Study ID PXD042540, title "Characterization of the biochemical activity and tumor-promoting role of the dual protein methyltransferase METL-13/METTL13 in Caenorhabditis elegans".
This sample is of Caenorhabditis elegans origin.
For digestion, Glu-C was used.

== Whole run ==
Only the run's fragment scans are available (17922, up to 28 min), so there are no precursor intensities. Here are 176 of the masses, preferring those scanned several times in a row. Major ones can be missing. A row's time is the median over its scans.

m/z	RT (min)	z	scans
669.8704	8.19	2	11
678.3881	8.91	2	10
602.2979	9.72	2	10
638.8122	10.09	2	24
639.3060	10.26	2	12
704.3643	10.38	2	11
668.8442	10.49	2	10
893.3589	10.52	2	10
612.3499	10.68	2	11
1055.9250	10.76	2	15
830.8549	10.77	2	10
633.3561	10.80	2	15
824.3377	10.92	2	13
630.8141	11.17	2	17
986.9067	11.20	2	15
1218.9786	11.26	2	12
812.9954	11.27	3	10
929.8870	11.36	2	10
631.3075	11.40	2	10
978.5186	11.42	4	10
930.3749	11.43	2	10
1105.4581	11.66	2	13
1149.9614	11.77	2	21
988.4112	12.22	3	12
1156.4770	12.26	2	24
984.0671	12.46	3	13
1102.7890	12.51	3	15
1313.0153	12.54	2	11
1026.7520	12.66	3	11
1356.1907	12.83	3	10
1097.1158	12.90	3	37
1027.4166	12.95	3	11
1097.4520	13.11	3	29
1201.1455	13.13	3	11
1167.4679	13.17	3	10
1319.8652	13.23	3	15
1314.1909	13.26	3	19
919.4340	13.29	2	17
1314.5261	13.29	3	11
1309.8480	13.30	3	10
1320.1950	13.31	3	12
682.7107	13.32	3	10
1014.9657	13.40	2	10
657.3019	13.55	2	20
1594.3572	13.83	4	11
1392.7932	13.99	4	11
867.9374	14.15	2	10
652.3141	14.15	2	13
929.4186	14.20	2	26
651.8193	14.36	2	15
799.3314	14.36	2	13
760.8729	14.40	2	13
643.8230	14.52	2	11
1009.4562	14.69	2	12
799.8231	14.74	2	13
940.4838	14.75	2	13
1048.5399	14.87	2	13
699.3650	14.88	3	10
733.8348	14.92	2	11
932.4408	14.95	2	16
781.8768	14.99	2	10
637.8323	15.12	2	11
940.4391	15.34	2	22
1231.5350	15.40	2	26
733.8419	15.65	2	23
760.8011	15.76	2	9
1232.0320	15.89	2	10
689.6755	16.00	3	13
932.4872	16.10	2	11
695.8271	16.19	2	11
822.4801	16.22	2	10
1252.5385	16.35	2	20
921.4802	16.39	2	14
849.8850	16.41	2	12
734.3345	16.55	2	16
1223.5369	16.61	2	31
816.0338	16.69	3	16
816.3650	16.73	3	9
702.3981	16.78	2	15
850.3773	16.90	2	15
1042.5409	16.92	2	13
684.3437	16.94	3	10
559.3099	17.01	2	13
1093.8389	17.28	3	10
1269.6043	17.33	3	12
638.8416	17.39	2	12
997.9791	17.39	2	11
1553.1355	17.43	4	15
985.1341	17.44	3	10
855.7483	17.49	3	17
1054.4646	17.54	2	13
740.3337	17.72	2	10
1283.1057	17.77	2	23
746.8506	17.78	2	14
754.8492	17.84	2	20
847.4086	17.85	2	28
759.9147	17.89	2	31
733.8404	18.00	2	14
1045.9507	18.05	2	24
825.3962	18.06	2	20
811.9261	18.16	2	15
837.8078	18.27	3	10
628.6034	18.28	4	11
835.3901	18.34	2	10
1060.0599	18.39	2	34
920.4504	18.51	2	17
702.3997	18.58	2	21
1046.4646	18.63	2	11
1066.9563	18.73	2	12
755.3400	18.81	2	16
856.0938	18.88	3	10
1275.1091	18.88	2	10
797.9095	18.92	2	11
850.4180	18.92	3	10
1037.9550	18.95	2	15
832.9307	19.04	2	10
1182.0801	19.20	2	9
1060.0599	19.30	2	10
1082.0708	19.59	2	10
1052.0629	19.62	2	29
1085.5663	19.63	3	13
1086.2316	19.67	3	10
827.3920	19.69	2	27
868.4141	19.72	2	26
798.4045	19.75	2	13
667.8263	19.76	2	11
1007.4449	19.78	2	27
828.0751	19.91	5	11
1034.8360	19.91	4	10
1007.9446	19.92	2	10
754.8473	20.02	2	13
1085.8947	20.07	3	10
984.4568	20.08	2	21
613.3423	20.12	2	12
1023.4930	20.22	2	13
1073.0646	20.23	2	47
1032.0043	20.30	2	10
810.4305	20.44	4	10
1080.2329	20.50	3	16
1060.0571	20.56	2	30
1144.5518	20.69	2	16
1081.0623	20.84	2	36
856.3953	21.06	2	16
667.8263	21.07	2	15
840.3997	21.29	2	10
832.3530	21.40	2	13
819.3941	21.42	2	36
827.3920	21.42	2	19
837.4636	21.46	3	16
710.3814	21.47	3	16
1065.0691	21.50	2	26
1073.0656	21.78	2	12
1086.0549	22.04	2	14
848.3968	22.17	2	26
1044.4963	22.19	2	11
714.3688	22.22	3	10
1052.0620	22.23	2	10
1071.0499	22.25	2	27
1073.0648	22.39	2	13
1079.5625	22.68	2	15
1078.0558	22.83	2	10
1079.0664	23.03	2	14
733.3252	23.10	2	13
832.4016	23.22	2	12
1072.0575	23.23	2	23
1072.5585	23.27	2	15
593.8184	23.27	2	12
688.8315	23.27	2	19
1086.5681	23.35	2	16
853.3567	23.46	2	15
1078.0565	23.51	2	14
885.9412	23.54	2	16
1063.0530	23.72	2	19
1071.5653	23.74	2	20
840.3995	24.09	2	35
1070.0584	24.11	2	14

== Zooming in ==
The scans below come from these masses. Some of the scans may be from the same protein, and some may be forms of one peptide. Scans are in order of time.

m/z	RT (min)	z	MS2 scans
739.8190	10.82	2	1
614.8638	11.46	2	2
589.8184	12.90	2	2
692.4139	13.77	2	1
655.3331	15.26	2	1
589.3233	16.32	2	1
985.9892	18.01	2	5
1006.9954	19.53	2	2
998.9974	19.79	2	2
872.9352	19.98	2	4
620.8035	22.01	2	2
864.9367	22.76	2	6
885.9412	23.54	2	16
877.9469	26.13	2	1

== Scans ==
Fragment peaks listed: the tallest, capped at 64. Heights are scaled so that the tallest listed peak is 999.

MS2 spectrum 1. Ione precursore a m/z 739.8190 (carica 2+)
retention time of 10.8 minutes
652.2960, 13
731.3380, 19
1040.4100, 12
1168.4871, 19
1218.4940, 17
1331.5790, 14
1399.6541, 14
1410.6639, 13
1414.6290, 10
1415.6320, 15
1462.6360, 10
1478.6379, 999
Peak annotations:
1040.4100 y8
1168.4871 y9 +K
1218.4940 b9
1331.5790 b10 +L
1478.6379 prec
Assignment: YFKHNDM(+15.99)EHLE
Assignment confidence: 0.90
Alternatives: none
Source protein: Serine palmitoyltransferase 1 (sptl-1, P91079)

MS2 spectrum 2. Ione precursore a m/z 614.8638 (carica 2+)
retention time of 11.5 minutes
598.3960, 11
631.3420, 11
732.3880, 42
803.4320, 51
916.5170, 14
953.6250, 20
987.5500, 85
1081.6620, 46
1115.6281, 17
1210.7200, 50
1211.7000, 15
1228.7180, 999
Peak annotations:
631.3420 y5
732.3880 y6 +T
803.4320 y7 +A
916.5170 y8 +L
987.5500 y9 +A
1115.6281 y10 +K
598.3960 b6
953.6250 b9 +QKV
1081.6620 b10 +Q
Assignment: LKALATQKVQE
Assignment confidence: 0.99
Alternatives: none
Source protein: Tryptophan--tRNA ligase, cytoplasmic (wars-1, G5EDY2)

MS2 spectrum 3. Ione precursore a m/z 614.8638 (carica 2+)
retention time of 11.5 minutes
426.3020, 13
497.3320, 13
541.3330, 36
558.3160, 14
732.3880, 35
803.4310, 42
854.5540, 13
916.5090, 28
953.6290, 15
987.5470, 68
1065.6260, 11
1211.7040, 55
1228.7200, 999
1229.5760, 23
Same precursor as scan 2 and at about the same time. Shared peaks include scan 2's b9, y6, y7, y8 and y9.
Peak annotations:
732.3880 y6
803.4310 y7 +A
916.5090 y8 +L
987.5470 y9 +A
558.3160 y10 2+ +K
426.3020 b4
854.5540 b8
953.6290 b9 +V
541.3330 b10 2+ +Q
1228.7200 prec
Assignment: LKALATQKVQE
Assignment confidence: 0.99
Alternatives: none
Source protein: Tryptophan--tRNA ligase, cytoplasmic (wars-1, G5EDY2)

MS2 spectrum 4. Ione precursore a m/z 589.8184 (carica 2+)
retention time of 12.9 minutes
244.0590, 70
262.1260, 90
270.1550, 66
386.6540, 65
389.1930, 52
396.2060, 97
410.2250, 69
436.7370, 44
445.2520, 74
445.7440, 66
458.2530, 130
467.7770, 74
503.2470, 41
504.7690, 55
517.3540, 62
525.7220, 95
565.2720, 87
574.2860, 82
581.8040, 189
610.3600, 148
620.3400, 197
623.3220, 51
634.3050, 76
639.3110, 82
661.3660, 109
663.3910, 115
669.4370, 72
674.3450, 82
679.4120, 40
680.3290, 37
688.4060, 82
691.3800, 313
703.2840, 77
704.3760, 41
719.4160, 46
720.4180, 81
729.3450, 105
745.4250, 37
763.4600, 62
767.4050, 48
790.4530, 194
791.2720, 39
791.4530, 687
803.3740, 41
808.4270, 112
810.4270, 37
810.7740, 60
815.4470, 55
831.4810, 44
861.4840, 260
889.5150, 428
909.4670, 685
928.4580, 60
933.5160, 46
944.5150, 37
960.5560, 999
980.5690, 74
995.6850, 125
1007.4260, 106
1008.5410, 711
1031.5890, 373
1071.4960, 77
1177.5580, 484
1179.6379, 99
Peak annotations:
680.3290 y6
808.4270 y7 +K
909.4670 y8 +T
1008.5410 y9 +V
504.7690 y9 2+
790.4530 b7
889.5150 b8 +V
445.2520 b8 2+
960.5560 b9 +A
1031.5890 b10 +A
396.2060 y7-NH3 2+
Assignment: AVVTKYQVAAE
Assignment confidence: 0.99
Alternatives: none
Source protein: Peptidase M24 domain-containing protein (CELE_W08E12.7, Q9N5B3)

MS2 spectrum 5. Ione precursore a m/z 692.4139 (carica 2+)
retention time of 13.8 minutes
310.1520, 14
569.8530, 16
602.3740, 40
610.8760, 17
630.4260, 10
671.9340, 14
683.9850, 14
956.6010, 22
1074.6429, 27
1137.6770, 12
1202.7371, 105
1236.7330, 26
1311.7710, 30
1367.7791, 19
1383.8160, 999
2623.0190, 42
Peak annotations:
1137.6770 y9
1236.7330 y10 +V
1074.6429 b9
1202.7371 b10 +K
1383.8160 prec
Assignment: FVKVRPLAYKY
Assignment confidence: 0.90
Alternatives: none
Source protein: Tryptophan--tRNA ligase, cytoplasmic (wars-1, G5EDY2)

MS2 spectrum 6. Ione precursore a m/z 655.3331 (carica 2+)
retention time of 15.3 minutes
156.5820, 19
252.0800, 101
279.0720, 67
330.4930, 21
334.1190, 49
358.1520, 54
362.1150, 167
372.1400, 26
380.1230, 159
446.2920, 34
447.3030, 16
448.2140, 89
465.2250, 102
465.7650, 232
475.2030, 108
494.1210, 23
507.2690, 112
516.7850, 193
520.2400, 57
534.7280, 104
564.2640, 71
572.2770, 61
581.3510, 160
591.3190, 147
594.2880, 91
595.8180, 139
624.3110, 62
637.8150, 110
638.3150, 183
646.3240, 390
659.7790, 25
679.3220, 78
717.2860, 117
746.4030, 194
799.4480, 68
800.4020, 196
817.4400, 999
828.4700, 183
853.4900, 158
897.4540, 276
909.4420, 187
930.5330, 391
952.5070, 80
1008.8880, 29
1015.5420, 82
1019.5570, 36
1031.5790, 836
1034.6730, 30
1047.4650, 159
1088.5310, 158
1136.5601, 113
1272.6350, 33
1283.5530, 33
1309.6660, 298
Peak annotations:
446.2920 y4
746.4030 y7 +NDA
817.4400 y8 +A
930.5330 y9 +L
465.7650 y9 2+
1031.5790 y10 +T
564.2640 b5
800.4020 y8-NH3
646.3240 prec-H2O 2+
1309.6660 prec
Assignment: DYTLANDAVVTK
Assignment confidence: 0.80
Alternatives: none
Source protein: Peptidase M24 domain-containing protein (CELE_W08E12.7, Q9N5B3), if the peptide is right

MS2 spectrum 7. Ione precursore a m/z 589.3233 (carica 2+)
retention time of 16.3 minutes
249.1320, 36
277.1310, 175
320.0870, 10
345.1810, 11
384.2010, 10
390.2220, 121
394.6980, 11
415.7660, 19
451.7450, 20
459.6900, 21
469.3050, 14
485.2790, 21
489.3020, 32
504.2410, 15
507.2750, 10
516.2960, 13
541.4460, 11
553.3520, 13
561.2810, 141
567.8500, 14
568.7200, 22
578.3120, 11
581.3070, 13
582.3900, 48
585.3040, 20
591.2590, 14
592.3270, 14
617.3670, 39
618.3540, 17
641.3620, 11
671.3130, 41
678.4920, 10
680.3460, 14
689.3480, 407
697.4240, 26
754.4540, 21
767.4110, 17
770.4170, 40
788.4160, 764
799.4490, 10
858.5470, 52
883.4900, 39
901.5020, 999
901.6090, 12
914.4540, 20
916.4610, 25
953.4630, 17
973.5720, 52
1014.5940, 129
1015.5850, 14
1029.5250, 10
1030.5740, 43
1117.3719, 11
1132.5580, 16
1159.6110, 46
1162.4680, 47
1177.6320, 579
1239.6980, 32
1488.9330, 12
Peak annotations:
689.3480 y6
345.1810 y6 2+
788.4160 y7 +V
901.5020 y8 +I
1014.5940 y9 +L
489.3020 b4
617.3670 b5 +Q
858.5470 b7 +KI
973.5720 b8 +D
883.4900 y8-H2O
Assignment: YLIVQKIDGE
Assignment confidence: 0.99
Alternatives: none
Source protein: tRNA (adenine(58)-N(1))-methyltransferase non-catalytic subunit TRM6 (trmt-6, Q94416)

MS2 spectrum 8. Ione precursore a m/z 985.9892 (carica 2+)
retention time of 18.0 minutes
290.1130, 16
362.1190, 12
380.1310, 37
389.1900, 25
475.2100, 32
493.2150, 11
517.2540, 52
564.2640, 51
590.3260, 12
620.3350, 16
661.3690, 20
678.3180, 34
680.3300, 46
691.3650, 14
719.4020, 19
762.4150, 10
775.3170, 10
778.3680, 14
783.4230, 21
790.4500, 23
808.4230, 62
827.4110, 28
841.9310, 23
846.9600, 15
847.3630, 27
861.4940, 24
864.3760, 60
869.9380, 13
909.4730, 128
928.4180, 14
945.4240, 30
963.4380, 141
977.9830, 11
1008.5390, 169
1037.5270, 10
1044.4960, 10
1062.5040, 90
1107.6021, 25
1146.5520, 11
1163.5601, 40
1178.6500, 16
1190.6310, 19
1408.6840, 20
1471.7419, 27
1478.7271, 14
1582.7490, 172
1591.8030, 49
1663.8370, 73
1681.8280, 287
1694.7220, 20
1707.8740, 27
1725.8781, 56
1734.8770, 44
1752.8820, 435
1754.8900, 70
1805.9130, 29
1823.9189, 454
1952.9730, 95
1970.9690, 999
Against scan 4, the neutral mass is about 792.34 Da heavier. The peaks in common include scan 4's y6, y7, y8 and y9. Moved by the same mass: that scan's b8 to 1681.8280 (b15 here), b9 to 1752.8820 (b16 here), b10 to 1823.9189 (b17 here).
Peak annotations:
517.2540 y5
680.3300 y6 +Y
808.4230 y7 +K
909.4730 y8 +T
1008.5390 y9 +V
1107.6021 y10 +V
1178.6500 y11 +A
1478.7271 y14 +AND
1591.8030 y15 +L
846.9600 y16 2+ +T
564.2640 b5
678.3180 b6 +N
864.3760 b8 +DA
963.4380 b9 +V
1062.5040 b10 +V
1163.5601 b11 +T
1582.7490 b14 +KYQ
1681.8280 b15 +V
1752.8820 b16 +A
1823.9189 b17 +A
475.2100 b4-H2O
775.3170 b7-H2O
847.3630 b8-NH3
945.4240 b9-H2O
1044.4960 b10-H2O
1146.5520 b11-NH3
1663.8370 b15-H2O
1734.8770 b16-H2O
1805.9130 b17-H2O
1970.9690 prec
Assignment: DYTLANDAVVTKYQVAAE
Assignment confidence: 0.99
Alternatives: none
Source protein: Peptidase M24 domain-containing protein (CELE_W08E12.7, Q9N5B3)

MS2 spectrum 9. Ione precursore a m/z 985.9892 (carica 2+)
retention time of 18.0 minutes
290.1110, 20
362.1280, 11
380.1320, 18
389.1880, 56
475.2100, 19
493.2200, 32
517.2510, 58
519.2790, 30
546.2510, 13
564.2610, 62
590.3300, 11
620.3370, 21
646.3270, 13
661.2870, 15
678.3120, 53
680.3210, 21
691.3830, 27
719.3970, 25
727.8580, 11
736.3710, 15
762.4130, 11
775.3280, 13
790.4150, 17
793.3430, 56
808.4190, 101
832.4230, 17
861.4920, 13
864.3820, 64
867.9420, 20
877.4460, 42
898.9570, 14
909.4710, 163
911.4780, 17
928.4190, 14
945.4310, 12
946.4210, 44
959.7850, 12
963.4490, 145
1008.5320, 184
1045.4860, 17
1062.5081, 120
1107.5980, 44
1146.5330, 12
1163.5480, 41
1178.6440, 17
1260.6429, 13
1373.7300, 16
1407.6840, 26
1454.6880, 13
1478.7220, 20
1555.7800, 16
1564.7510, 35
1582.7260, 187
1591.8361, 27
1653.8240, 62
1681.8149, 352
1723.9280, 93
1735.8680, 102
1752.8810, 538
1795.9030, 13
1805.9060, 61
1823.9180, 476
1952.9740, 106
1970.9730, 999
The same precursor as scan 8 and at about the same time. Shared peaks include that scan's y6, y7, y8, y9, y10, y11, y14 and y15.
Peak annotations:
680.3210 y6
808.4190 y7 +K
909.4710 y8 +T
1008.5320 y9 +V
1107.5980 y10 +V
1178.6440 y11 +A
1407.6840 y13 +ND
1478.7220 y14 +A
1591.8361 y15 +L
493.2200 b4
564.2610 b5 +A
678.3120 b6 +N
793.3430 b7 +D
864.3820 b8 +A
963.4490 b9 +V
1062.5081 b10 +V
1163.5480 b11 +T
646.3270 b12 2+ +K
1454.6880 b13 +Y
727.8580 b13 2+
1681.8149 b15 +QV
1752.8810 b16 +A
1823.9180 b17 +A
790.4150 y7-H2O
362.1280 b3-H2O
475.2100 b4-H2O
546.2510 b5-H2O
661.2870 b6-NH3
775.3280 b7-H2O
945.4310 b9-H2O
946.4210 b9-NH3
1045.4860 b10-NH3
1146.5330 b11-NH3
1564.7510 b14-H2O
832.4230 b15-H2O 2+
1735.8680 b16-NH3
867.9420 b16-H2O 2+
1805.9060 b17-H2O
1970.9730 prec
Assignment: DYTLANDAVVTKYQVAAE
Assignment confidence: 0.99
Alternatives: none
Source protein: Peptidase M24 domain-containing protein (CELE_W08E12.7, Q9N5B3)

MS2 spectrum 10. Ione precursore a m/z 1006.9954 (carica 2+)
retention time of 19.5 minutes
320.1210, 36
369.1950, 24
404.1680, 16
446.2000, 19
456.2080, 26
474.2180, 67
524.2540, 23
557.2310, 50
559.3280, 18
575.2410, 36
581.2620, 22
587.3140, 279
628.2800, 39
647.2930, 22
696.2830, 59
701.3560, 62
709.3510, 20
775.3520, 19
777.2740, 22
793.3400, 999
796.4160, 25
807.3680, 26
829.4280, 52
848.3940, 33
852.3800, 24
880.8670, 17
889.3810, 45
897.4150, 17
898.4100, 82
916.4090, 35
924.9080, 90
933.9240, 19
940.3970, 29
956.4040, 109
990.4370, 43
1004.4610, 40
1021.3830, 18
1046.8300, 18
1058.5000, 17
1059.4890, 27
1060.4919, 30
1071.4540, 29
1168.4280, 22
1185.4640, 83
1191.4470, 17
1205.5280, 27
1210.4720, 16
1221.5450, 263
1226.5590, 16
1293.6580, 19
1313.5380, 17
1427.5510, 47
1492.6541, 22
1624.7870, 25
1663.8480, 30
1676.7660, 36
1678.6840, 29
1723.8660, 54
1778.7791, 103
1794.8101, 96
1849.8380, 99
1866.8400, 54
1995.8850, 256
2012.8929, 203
Peak annotations:
1293.6580 y12
796.4160 y15 2+ +LAN
1624.7870 b14
1723.8660 b15 +V
Assignment: (+42.01)-DYTLANDAVVTKYQVAAE
Assignment confidence: 0.30
Alternatives: none
Source protein: Peptidase M24 domain-containing protein (CELE_W08E12.7, Q9N5B3), if the peptide is right

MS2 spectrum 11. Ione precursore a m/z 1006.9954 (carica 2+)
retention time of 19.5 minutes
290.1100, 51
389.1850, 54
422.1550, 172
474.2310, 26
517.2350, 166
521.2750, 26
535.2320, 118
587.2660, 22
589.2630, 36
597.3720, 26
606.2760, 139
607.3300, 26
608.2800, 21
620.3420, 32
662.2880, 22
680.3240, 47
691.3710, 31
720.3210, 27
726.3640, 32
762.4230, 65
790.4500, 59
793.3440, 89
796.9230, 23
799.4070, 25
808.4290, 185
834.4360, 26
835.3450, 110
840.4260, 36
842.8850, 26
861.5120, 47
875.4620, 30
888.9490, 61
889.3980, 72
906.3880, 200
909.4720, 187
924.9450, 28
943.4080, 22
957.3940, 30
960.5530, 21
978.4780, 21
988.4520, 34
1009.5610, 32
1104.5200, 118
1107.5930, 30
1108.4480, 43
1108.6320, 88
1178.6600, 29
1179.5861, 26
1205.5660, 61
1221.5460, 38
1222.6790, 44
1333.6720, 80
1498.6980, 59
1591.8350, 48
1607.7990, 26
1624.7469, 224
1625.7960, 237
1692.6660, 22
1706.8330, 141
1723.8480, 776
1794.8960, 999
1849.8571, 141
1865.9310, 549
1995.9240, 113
Against scan 8, the neutral mass is about 42.01 Da heavier. Recurring here: scan 8's y6, y7, y8, y10, y11 and y15. Shifted by that mass: that scan's b5 to 606.2760, b6 to 720.3210, b8 to 906.3880, b10 to 1104.5200, b11 to 1205.5660.
Peak annotations:
680.3240 y6
808.4290 y7 +K
909.4720 y8 +T
1107.5930 y10 +VV
1178.6600 y11 +A
1591.8350 y15
422.1550 b3 +(+42.01)-DYT
535.2320 b4 +L
606.2760 b5 +A
720.3210 b6 +N
835.3450 b7 +D
906.3880 b8 +A
1104.5200 b10 +VV
1205.5660 b11 +T
1333.6720 b12 +K
1723.8480 b15 +YQV
1794.8960 b16 +A
1865.9310 b17 +A
517.2350 b4-H2O
1706.8330 b15-NH3
888.9490 b16-H2O 2+
924.9450 b17-NH3 2+
521.2750 int TKYQ
Assignment: (+42.01)-DYTLANDAVVTKYQVAAE
Assignment confidence: 0.90
Alternatives: none
Source protein: Peptidase M24 domain-containing protein (CELE_W08E12.7, Q9N5B3)

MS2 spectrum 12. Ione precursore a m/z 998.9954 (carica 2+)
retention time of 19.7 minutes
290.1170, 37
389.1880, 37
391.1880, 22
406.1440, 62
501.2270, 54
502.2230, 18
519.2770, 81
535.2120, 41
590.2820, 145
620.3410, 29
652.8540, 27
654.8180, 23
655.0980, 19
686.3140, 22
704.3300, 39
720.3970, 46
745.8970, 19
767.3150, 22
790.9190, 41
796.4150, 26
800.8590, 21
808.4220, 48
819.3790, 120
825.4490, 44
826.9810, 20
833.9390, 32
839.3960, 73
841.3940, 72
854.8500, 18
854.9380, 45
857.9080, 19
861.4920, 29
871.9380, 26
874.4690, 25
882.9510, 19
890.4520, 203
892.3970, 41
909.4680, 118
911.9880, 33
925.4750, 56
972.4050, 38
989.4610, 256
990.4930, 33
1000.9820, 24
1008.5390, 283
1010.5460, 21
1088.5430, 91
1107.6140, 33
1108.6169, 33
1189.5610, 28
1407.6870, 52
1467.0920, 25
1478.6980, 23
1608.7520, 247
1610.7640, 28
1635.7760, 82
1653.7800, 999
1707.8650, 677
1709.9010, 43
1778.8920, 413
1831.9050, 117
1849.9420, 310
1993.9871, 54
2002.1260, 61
Compared with scan 8, the neutral mass is about 26.01 Da heavier. The peaks in common include that scan's y7, y8, y9 and y10. Shifted by that mass: scan 8's b5 to 590.2820, b6 to 704.3300, b9 to 989.4610, b11 to 1189.5610, b15 to 1707.8650.
Peak annotations:
808.4220 y7
909.4680 y8 +T
1008.5390 y9 +V
1107.6140 y10 +V
796.4150 y15 2+
590.2820 b5
704.3300 b6 +N
989.4610 b9 +DAV
1088.5430 b10 +V
1189.5610 b11 +T
1707.8650 b15
1778.8920 b16 +A
1849.9420 b17 +A
925.4750 b17 2+
501.2270 b4-H2O
686.3140 b6-H2O
1831.9050 b17-H2O
990.4930 prec-NH3 2+
1108.6169 y10 isotope
Assignment: (+26.02)-DYTLANDAVVTKYQVAAE
Assignment confidence: 0.85
Alternatives: none
Source protein: Peptidase M24 domain-containing protein (CELE_W08E12.7, Q9N5B3)

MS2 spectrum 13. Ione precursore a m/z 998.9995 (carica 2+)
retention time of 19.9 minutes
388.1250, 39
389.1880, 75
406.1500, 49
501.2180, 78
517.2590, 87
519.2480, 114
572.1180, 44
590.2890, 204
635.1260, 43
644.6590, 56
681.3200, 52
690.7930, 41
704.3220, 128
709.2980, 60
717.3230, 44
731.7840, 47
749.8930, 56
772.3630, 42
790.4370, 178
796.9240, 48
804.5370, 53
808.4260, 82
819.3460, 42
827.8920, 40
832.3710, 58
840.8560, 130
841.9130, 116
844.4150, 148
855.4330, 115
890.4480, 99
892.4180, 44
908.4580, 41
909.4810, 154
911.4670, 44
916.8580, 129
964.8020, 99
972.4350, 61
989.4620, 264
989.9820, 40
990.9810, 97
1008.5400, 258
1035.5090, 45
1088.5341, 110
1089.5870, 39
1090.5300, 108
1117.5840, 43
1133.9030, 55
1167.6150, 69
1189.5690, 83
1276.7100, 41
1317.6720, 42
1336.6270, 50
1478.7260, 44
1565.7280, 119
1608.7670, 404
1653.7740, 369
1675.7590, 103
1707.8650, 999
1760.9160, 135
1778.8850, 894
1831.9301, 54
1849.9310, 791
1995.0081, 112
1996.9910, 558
The same precursor as scan 12 and at about the same time. The peaks in common include that scan's b10, b11, b15, b16, b17, y7, y8 and y9.
Peak annotations:
517.2590 y5
808.4260 y7 +KY
909.4810 y8 +T
1008.5400 y9 +V
1478.7260 y14
519.2480 b4
590.2890 b5 +A
704.3220 b6 +N
819.3460 b7 +D
989.4620 b9 +AV
1088.5341 b10 +V
1189.5690 b11 +T
1317.6720 b12 +K
1608.7670 b14 +YQ
1707.8650 b15 +V
1778.8850 b16 +A
1849.9310 b17 +A
1089.5870 y10-H2O
972.4350 b9-NH3
1760.9160 b16-H2O
1831.9301 b17-H2O
989.9820 prec-H2O 2+
1996.9910 prec
Assignment: (+26.02)-DYTLANDAVVTKYQVAAE
Assignment confidence: 0.70
Alternatives: none
Source protein: Peptidase M24 domain-containing protein (CELE_W08E12.7, Q9N5B3), if the peptide is right

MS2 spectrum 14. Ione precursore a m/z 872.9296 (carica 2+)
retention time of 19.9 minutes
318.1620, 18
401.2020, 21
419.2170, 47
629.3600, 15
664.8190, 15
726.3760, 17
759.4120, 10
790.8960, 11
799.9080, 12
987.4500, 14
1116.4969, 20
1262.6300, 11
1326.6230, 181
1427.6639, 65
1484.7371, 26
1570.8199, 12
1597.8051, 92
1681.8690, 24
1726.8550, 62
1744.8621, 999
Peak annotations:
726.3760 y6
987.4500 y8 +NM(+15.99)
1116.4969 y9 +E
1326.6230 y11 +PI
1427.6639 y12 +T
629.3600 b6
1484.7371 b13
1597.8051 b14 +L
1262.6300 y11-CH4SO
790.8960 b14-NH3 2+
Assignment: FGLTPIENM(+15.99)LSHQLE
Assignment confidence: 0.99
Alternatives: none
Source protein: Peptidase M24 domain-containing protein (CELE_W08E12.7, Q9N5B3)

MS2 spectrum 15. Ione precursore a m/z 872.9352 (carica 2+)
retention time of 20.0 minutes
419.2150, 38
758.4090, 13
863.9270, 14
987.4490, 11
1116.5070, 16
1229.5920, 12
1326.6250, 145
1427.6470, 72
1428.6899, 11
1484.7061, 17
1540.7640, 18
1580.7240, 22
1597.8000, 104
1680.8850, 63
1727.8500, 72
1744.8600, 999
Same precursor as scan 14 and at about the same time. The peaks in common include scan 14's b13, b14, y8, y9 and y11.
Peak annotations:
987.4490 y8
1116.5070 y9 +E
1229.5920 y10 +I
1326.6250 y11 +P
1540.7640 y13 +LT
758.4090 b7
1484.7061 b13
1597.8000 b14 +L
863.9270 prec-H2O 2+
1744.8600 prec
Assignment: FGLTPIENM(+15.99)LSHQLE
Assignment confidence: 0.98
Alternatives: none
Source protein: Peptidase M24 domain-containing protein (CELE_W08E12.7, Q9N5B3)

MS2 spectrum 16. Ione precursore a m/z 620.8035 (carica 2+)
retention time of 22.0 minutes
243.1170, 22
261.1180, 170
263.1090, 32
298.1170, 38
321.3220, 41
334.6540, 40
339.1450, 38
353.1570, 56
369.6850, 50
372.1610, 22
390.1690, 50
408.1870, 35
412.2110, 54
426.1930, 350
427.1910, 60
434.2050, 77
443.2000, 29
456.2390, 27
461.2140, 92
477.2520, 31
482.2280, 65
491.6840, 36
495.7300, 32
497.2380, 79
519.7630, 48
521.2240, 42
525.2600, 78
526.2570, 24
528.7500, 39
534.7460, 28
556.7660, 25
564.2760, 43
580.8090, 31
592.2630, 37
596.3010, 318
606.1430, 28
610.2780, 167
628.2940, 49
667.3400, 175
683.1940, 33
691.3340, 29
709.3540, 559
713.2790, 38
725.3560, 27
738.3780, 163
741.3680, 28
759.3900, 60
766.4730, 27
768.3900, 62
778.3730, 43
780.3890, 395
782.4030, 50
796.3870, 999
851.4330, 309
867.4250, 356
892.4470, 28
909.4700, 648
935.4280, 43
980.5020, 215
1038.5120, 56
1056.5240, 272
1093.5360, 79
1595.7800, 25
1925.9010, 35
Peak annotations:
759.3900 y7
1056.5240 y10 +PAE
482.2280 b5
610.2780 b6 +Q
709.3540 b7 +V
780.3890 b8 +A
851.4330 b9 +A
1093.5360 b11 +EI
741.3680 y7-H2O
1038.5120 y10-H2O
592.2630 b6-H2O
691.3340 b7-H2O
596.3010 int PAEQVA
Assignment: (+42.01)-AAPAEQVAAEIE
Assignment confidence: 0.99
Alternatives: none
Source protein: Tryptophan--tRNA ligase, cytoplasmic (wars-1, G5EDY2)

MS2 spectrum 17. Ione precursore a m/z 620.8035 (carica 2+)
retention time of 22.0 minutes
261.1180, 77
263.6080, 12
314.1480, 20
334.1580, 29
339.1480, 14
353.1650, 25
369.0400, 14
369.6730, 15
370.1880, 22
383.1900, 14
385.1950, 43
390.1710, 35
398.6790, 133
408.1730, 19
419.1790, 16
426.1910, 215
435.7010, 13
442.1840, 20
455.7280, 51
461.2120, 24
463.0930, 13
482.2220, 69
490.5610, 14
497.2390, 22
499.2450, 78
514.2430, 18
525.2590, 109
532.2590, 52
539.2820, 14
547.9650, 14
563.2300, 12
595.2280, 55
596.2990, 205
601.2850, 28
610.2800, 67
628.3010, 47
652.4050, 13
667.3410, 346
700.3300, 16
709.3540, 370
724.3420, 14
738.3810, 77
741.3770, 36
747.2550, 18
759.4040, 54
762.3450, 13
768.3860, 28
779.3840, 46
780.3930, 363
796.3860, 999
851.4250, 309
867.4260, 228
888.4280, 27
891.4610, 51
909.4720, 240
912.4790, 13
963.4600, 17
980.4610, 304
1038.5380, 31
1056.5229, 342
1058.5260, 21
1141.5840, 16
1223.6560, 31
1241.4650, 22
Same precursor as scan 16 and at about the same time. The peaks in common include that scan's b5, b6, b7, b8, b9 and y10.
Peak annotations:
532.2590 y5
888.4280 y8 +EQV
1056.5229 y10 +PA
482.2220 b5
610.2800 b6 +Q
709.3540 b7 +V
780.3930 b8 +A
851.4250 b9 +A
980.4610 b10 +E
514.2430 y5-H2O
741.3770 y7-H2O
596.2990 int PAEQVA
Assignment: (+42.01)-AAPAEQVAAEIE
Assignment confidence: 0.99
Alternatives: none
Source protein: Tryptophan--tRNA ligase, cytoplasmic (wars-1, G5EDY2)

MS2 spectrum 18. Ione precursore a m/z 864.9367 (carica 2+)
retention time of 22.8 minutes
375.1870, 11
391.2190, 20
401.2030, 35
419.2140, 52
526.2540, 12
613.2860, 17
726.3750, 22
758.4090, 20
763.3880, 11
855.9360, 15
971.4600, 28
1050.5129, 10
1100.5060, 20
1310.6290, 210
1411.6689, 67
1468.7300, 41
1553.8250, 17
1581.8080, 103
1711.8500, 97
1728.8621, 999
Relative to scan 14, the neutral mass is about 15.99 Da lighter. Recurring here: scan 14's y6. Shifted by that mass: scan 14's b13 to 1468.7300, b14 to 1581.8080, y8 to 971.4600, y9 to 1100.5060, y11 to 1310.6290.
Peak annotations:
526.2540 y4
613.2860 y5 +S
726.3750 y6 +L
971.4600 y8 +NM
1100.5060 y9 +E
1310.6290 y11 +PI
1411.6689 y12 +T
758.4090 b7
1468.7300 b13
1581.8080 b14 +L
855.9360 prec-H2O 2+
1728.8621 prec
Assignment: FGLTPIENMLSHQLE
Assignment confidence: 0.99
Alternatives: none
Source protein: Peptidase M24 domain-containing protein (CELE_W08E12.7, Q9N5B3)

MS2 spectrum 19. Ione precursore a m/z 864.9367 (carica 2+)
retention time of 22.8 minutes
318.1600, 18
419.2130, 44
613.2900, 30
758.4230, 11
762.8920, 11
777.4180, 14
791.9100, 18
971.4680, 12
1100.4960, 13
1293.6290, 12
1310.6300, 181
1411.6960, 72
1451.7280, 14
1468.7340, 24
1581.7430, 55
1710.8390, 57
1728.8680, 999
The same precursor as scan 18 and at about the same time. Recurring here: that scan's b7, b13, y5, y8, y9, y11 and y12.
Peak annotations:
613.2900 y5
971.4680 y8 +NML
1100.4960 y9 +E
1310.6300 y11 +PI
1411.6960 y12 +T
762.8920 y13 2+ +L
758.4230 b7
1468.7340 b13
1293.6290 y11-NH3
1728.8680 prec
Assignment: FGLTPIENMLSHQLE
Assignment confidence: 0.99
Alternatives: none
Source protein: Peptidase M24 domain-containing protein (CELE_W08E12.7, Q9N5B3)

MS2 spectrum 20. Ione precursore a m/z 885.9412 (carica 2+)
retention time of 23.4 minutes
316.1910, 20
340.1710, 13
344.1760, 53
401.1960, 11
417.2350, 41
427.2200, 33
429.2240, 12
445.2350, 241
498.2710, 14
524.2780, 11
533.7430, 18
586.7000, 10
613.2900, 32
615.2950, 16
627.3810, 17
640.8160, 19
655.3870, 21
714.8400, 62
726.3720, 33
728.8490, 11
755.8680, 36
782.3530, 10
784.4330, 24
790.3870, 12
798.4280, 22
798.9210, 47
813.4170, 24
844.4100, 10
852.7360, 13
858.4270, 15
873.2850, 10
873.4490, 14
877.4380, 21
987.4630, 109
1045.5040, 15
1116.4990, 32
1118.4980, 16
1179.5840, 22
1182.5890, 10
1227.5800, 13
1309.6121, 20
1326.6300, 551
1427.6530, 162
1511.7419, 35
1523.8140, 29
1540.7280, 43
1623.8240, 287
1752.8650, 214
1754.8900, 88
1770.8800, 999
Against scan 15, the neutral mass is about 26.01 Da heavier. Recurring here: scan 15's y8, y9 and y11. Moved by the same mass: that scan's b7 to 784.4330, b14 to 1623.8240.
Peak annotations:
613.2900 y5
726.3720 y6 +L
987.4630 y8 +NM(+15.99)
1116.4990 y9 +E
615.2950 y10 2+ +I
1326.6300 y11 +P
655.3870 b6
784.4330 b7 +E
1045.5040 b9 +NM(+15.99)
755.8680 b13 2+
1623.8240 b14 +L
1309.6121 y11-NH3
790.3870 y14-H2O 2+
524.2780 b5-H2O
877.4380 prec-NH3 2+
1770.8800 prec
Assignment: (+26.02)-FGLTPIENM(+15.99)LSHQLE
Assignment confidence: 0.85
Alternatives: none
Source protein: Peptidase M24 domain-containing protein (CELE_W08E12.7, Q9N5B3)

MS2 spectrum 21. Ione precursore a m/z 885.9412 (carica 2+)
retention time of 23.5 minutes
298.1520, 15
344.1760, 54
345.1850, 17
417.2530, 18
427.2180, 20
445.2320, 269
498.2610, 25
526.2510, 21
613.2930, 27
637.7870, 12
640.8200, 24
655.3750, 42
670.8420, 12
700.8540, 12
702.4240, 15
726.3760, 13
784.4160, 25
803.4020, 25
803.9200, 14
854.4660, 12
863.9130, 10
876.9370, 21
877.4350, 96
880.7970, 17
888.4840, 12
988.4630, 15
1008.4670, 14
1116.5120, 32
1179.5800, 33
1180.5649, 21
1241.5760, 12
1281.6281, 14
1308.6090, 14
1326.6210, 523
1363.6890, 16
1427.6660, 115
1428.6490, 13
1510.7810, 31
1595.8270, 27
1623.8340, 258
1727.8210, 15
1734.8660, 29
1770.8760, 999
Same precursor as scan 20 and at about the same time. The peaks in common include scan 20's b6, b7, b14, y5, y6, y9 and y11.
Peak annotations:
526.2510 y4
613.2930 y5 +S
726.3760 y6 +L
1116.5120 y9 +ENM(+15.99)
1326.6210 y11 +PI
1427.6660 y12 +T
655.3750 b6
784.4160 b7 +E
1623.8340 b14
1308.6090 y11-H2O
803.4020 b14-H2O 2+
876.9370 prec-H2O 2+
877.4350 prec-NH3 2+
Assignment: (+26.02)-FGLTPIENM(+15.99)LSHQLE
Assignment confidence: 0.85
Alternatives: none
Source protein: Peptidase M24 domain-containing protein (CELE_W08E12.7, Q9N5B3)

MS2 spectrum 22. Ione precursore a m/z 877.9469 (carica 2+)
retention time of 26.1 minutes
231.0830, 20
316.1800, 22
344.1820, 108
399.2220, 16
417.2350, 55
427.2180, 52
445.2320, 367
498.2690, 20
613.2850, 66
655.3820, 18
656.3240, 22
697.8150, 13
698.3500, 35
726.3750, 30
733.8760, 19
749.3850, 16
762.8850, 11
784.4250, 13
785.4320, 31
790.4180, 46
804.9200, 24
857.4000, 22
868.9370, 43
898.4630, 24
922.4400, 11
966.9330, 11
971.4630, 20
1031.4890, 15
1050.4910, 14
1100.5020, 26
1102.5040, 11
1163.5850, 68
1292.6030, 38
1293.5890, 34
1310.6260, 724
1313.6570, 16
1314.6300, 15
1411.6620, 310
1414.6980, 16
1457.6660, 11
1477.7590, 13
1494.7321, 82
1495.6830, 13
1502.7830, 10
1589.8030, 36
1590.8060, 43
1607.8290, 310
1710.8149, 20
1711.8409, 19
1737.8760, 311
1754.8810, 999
Compared with scan 20, the neutral mass is about 15.99 Da lighter. Shared peaks include that scan's b6, b7, y5 and y6. Moved by the same mass: scan 20's b14 to 1607.8290, y8 to 971.4630, y9 to 1100.5020, y11 to 1310.6260.
Peak annotations:
613.2850 y5
726.3750 y6 +L
971.4630 y8 +NM
1100.5020 y9 +E
1310.6260 y11 +PI
1411.6620 y12 +T
762.8850 y13 2+ +L
655.3820 b6
784.4250 b7 +E
898.4630 b8 +N
1494.7321 b13
1607.8290 b14 +L
1293.5890 y11-NH3
1589.8030 b14-H2O
1590.8060 b14-NH3
868.9370 prec-H2O 2+
1754.8810 prec
698.3500 int PIENML
Assignment: (+26.02)-FGLTPIENMLSHQLE
Assignment confidence: 0.85
Alternatives: none
Source protein: Peptidase M24 domain-containing protein (CELE_W08E12.7, Q9N5B3)

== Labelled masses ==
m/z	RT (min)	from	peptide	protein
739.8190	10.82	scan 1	YFKHNDM(+15.99)EHLE	sptl-1
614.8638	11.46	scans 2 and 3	LKALATQKVQE	wars-1
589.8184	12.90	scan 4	AVVTKYQVAAE	Peptidase M24 domain-containing protein (Q9N5B3)
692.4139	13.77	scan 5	FVKVRPLAYKY	wars-1
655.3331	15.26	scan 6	DYTLANDAVVTK (uncertain)	Peptidase M24 domain-containing protein (Q9N5B3), if the peptide is right
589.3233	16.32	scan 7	YLIVQKIDGE	trmt-6
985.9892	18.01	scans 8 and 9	DYTLANDAVVTKYQVAAE	Peptidase M24 domain-containing protein (Q9N5B3)
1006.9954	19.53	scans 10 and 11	(+42.01)-DYTLANDAVVTKYQVAAE	Peptidase M24 domain-containing protein (Q9N5B3)
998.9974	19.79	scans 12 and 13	(+26.02)-DYTLANDAVVTKYQVAAE	Peptidase M24 domain-containing protein (Q9N5B3)
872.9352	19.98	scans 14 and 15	FGLTPIENM(+15.99)LSHQLE	Peptidase M24 domain-containing protein (Q9N5B3)
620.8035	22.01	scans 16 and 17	(+42.01)-AAPAEQVAAEIE	wars-1
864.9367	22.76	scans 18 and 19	FGLTPIENMLSHQLE	Peptidase M24 domain-containing protein (Q9N5B3)
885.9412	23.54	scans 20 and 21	(+26.02)-FGLTPIENM(+15.99)LSHQLE	Peptidase M24 domain-containing protein (Q9N5B3)
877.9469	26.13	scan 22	(+26.02)-FGLTPIENMLSHQLE	Peptidase M24 domain-containing protein (Q9N5B3)

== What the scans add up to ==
- Scans 2, 3, 5, 16 and 17: 3 peptides of Tryptophan--tRNA ligase, cytoplasmic (wars-1, G5EDY2). These scans cover residues 2-13, 377-387 and 407-417 of its 417 residues.
- Scans 4, 8, 9, 11, 12, 14, 15, 18, 19, 20, 21 and 22: 3 peptides of Peptidase M24 domain-containing protein (CELE_W08E12.7, Q9N5B3). These scans cover residues 20-37 and 188-202 of its 391 residues. Scans 6, 10 and 13 may belong here too.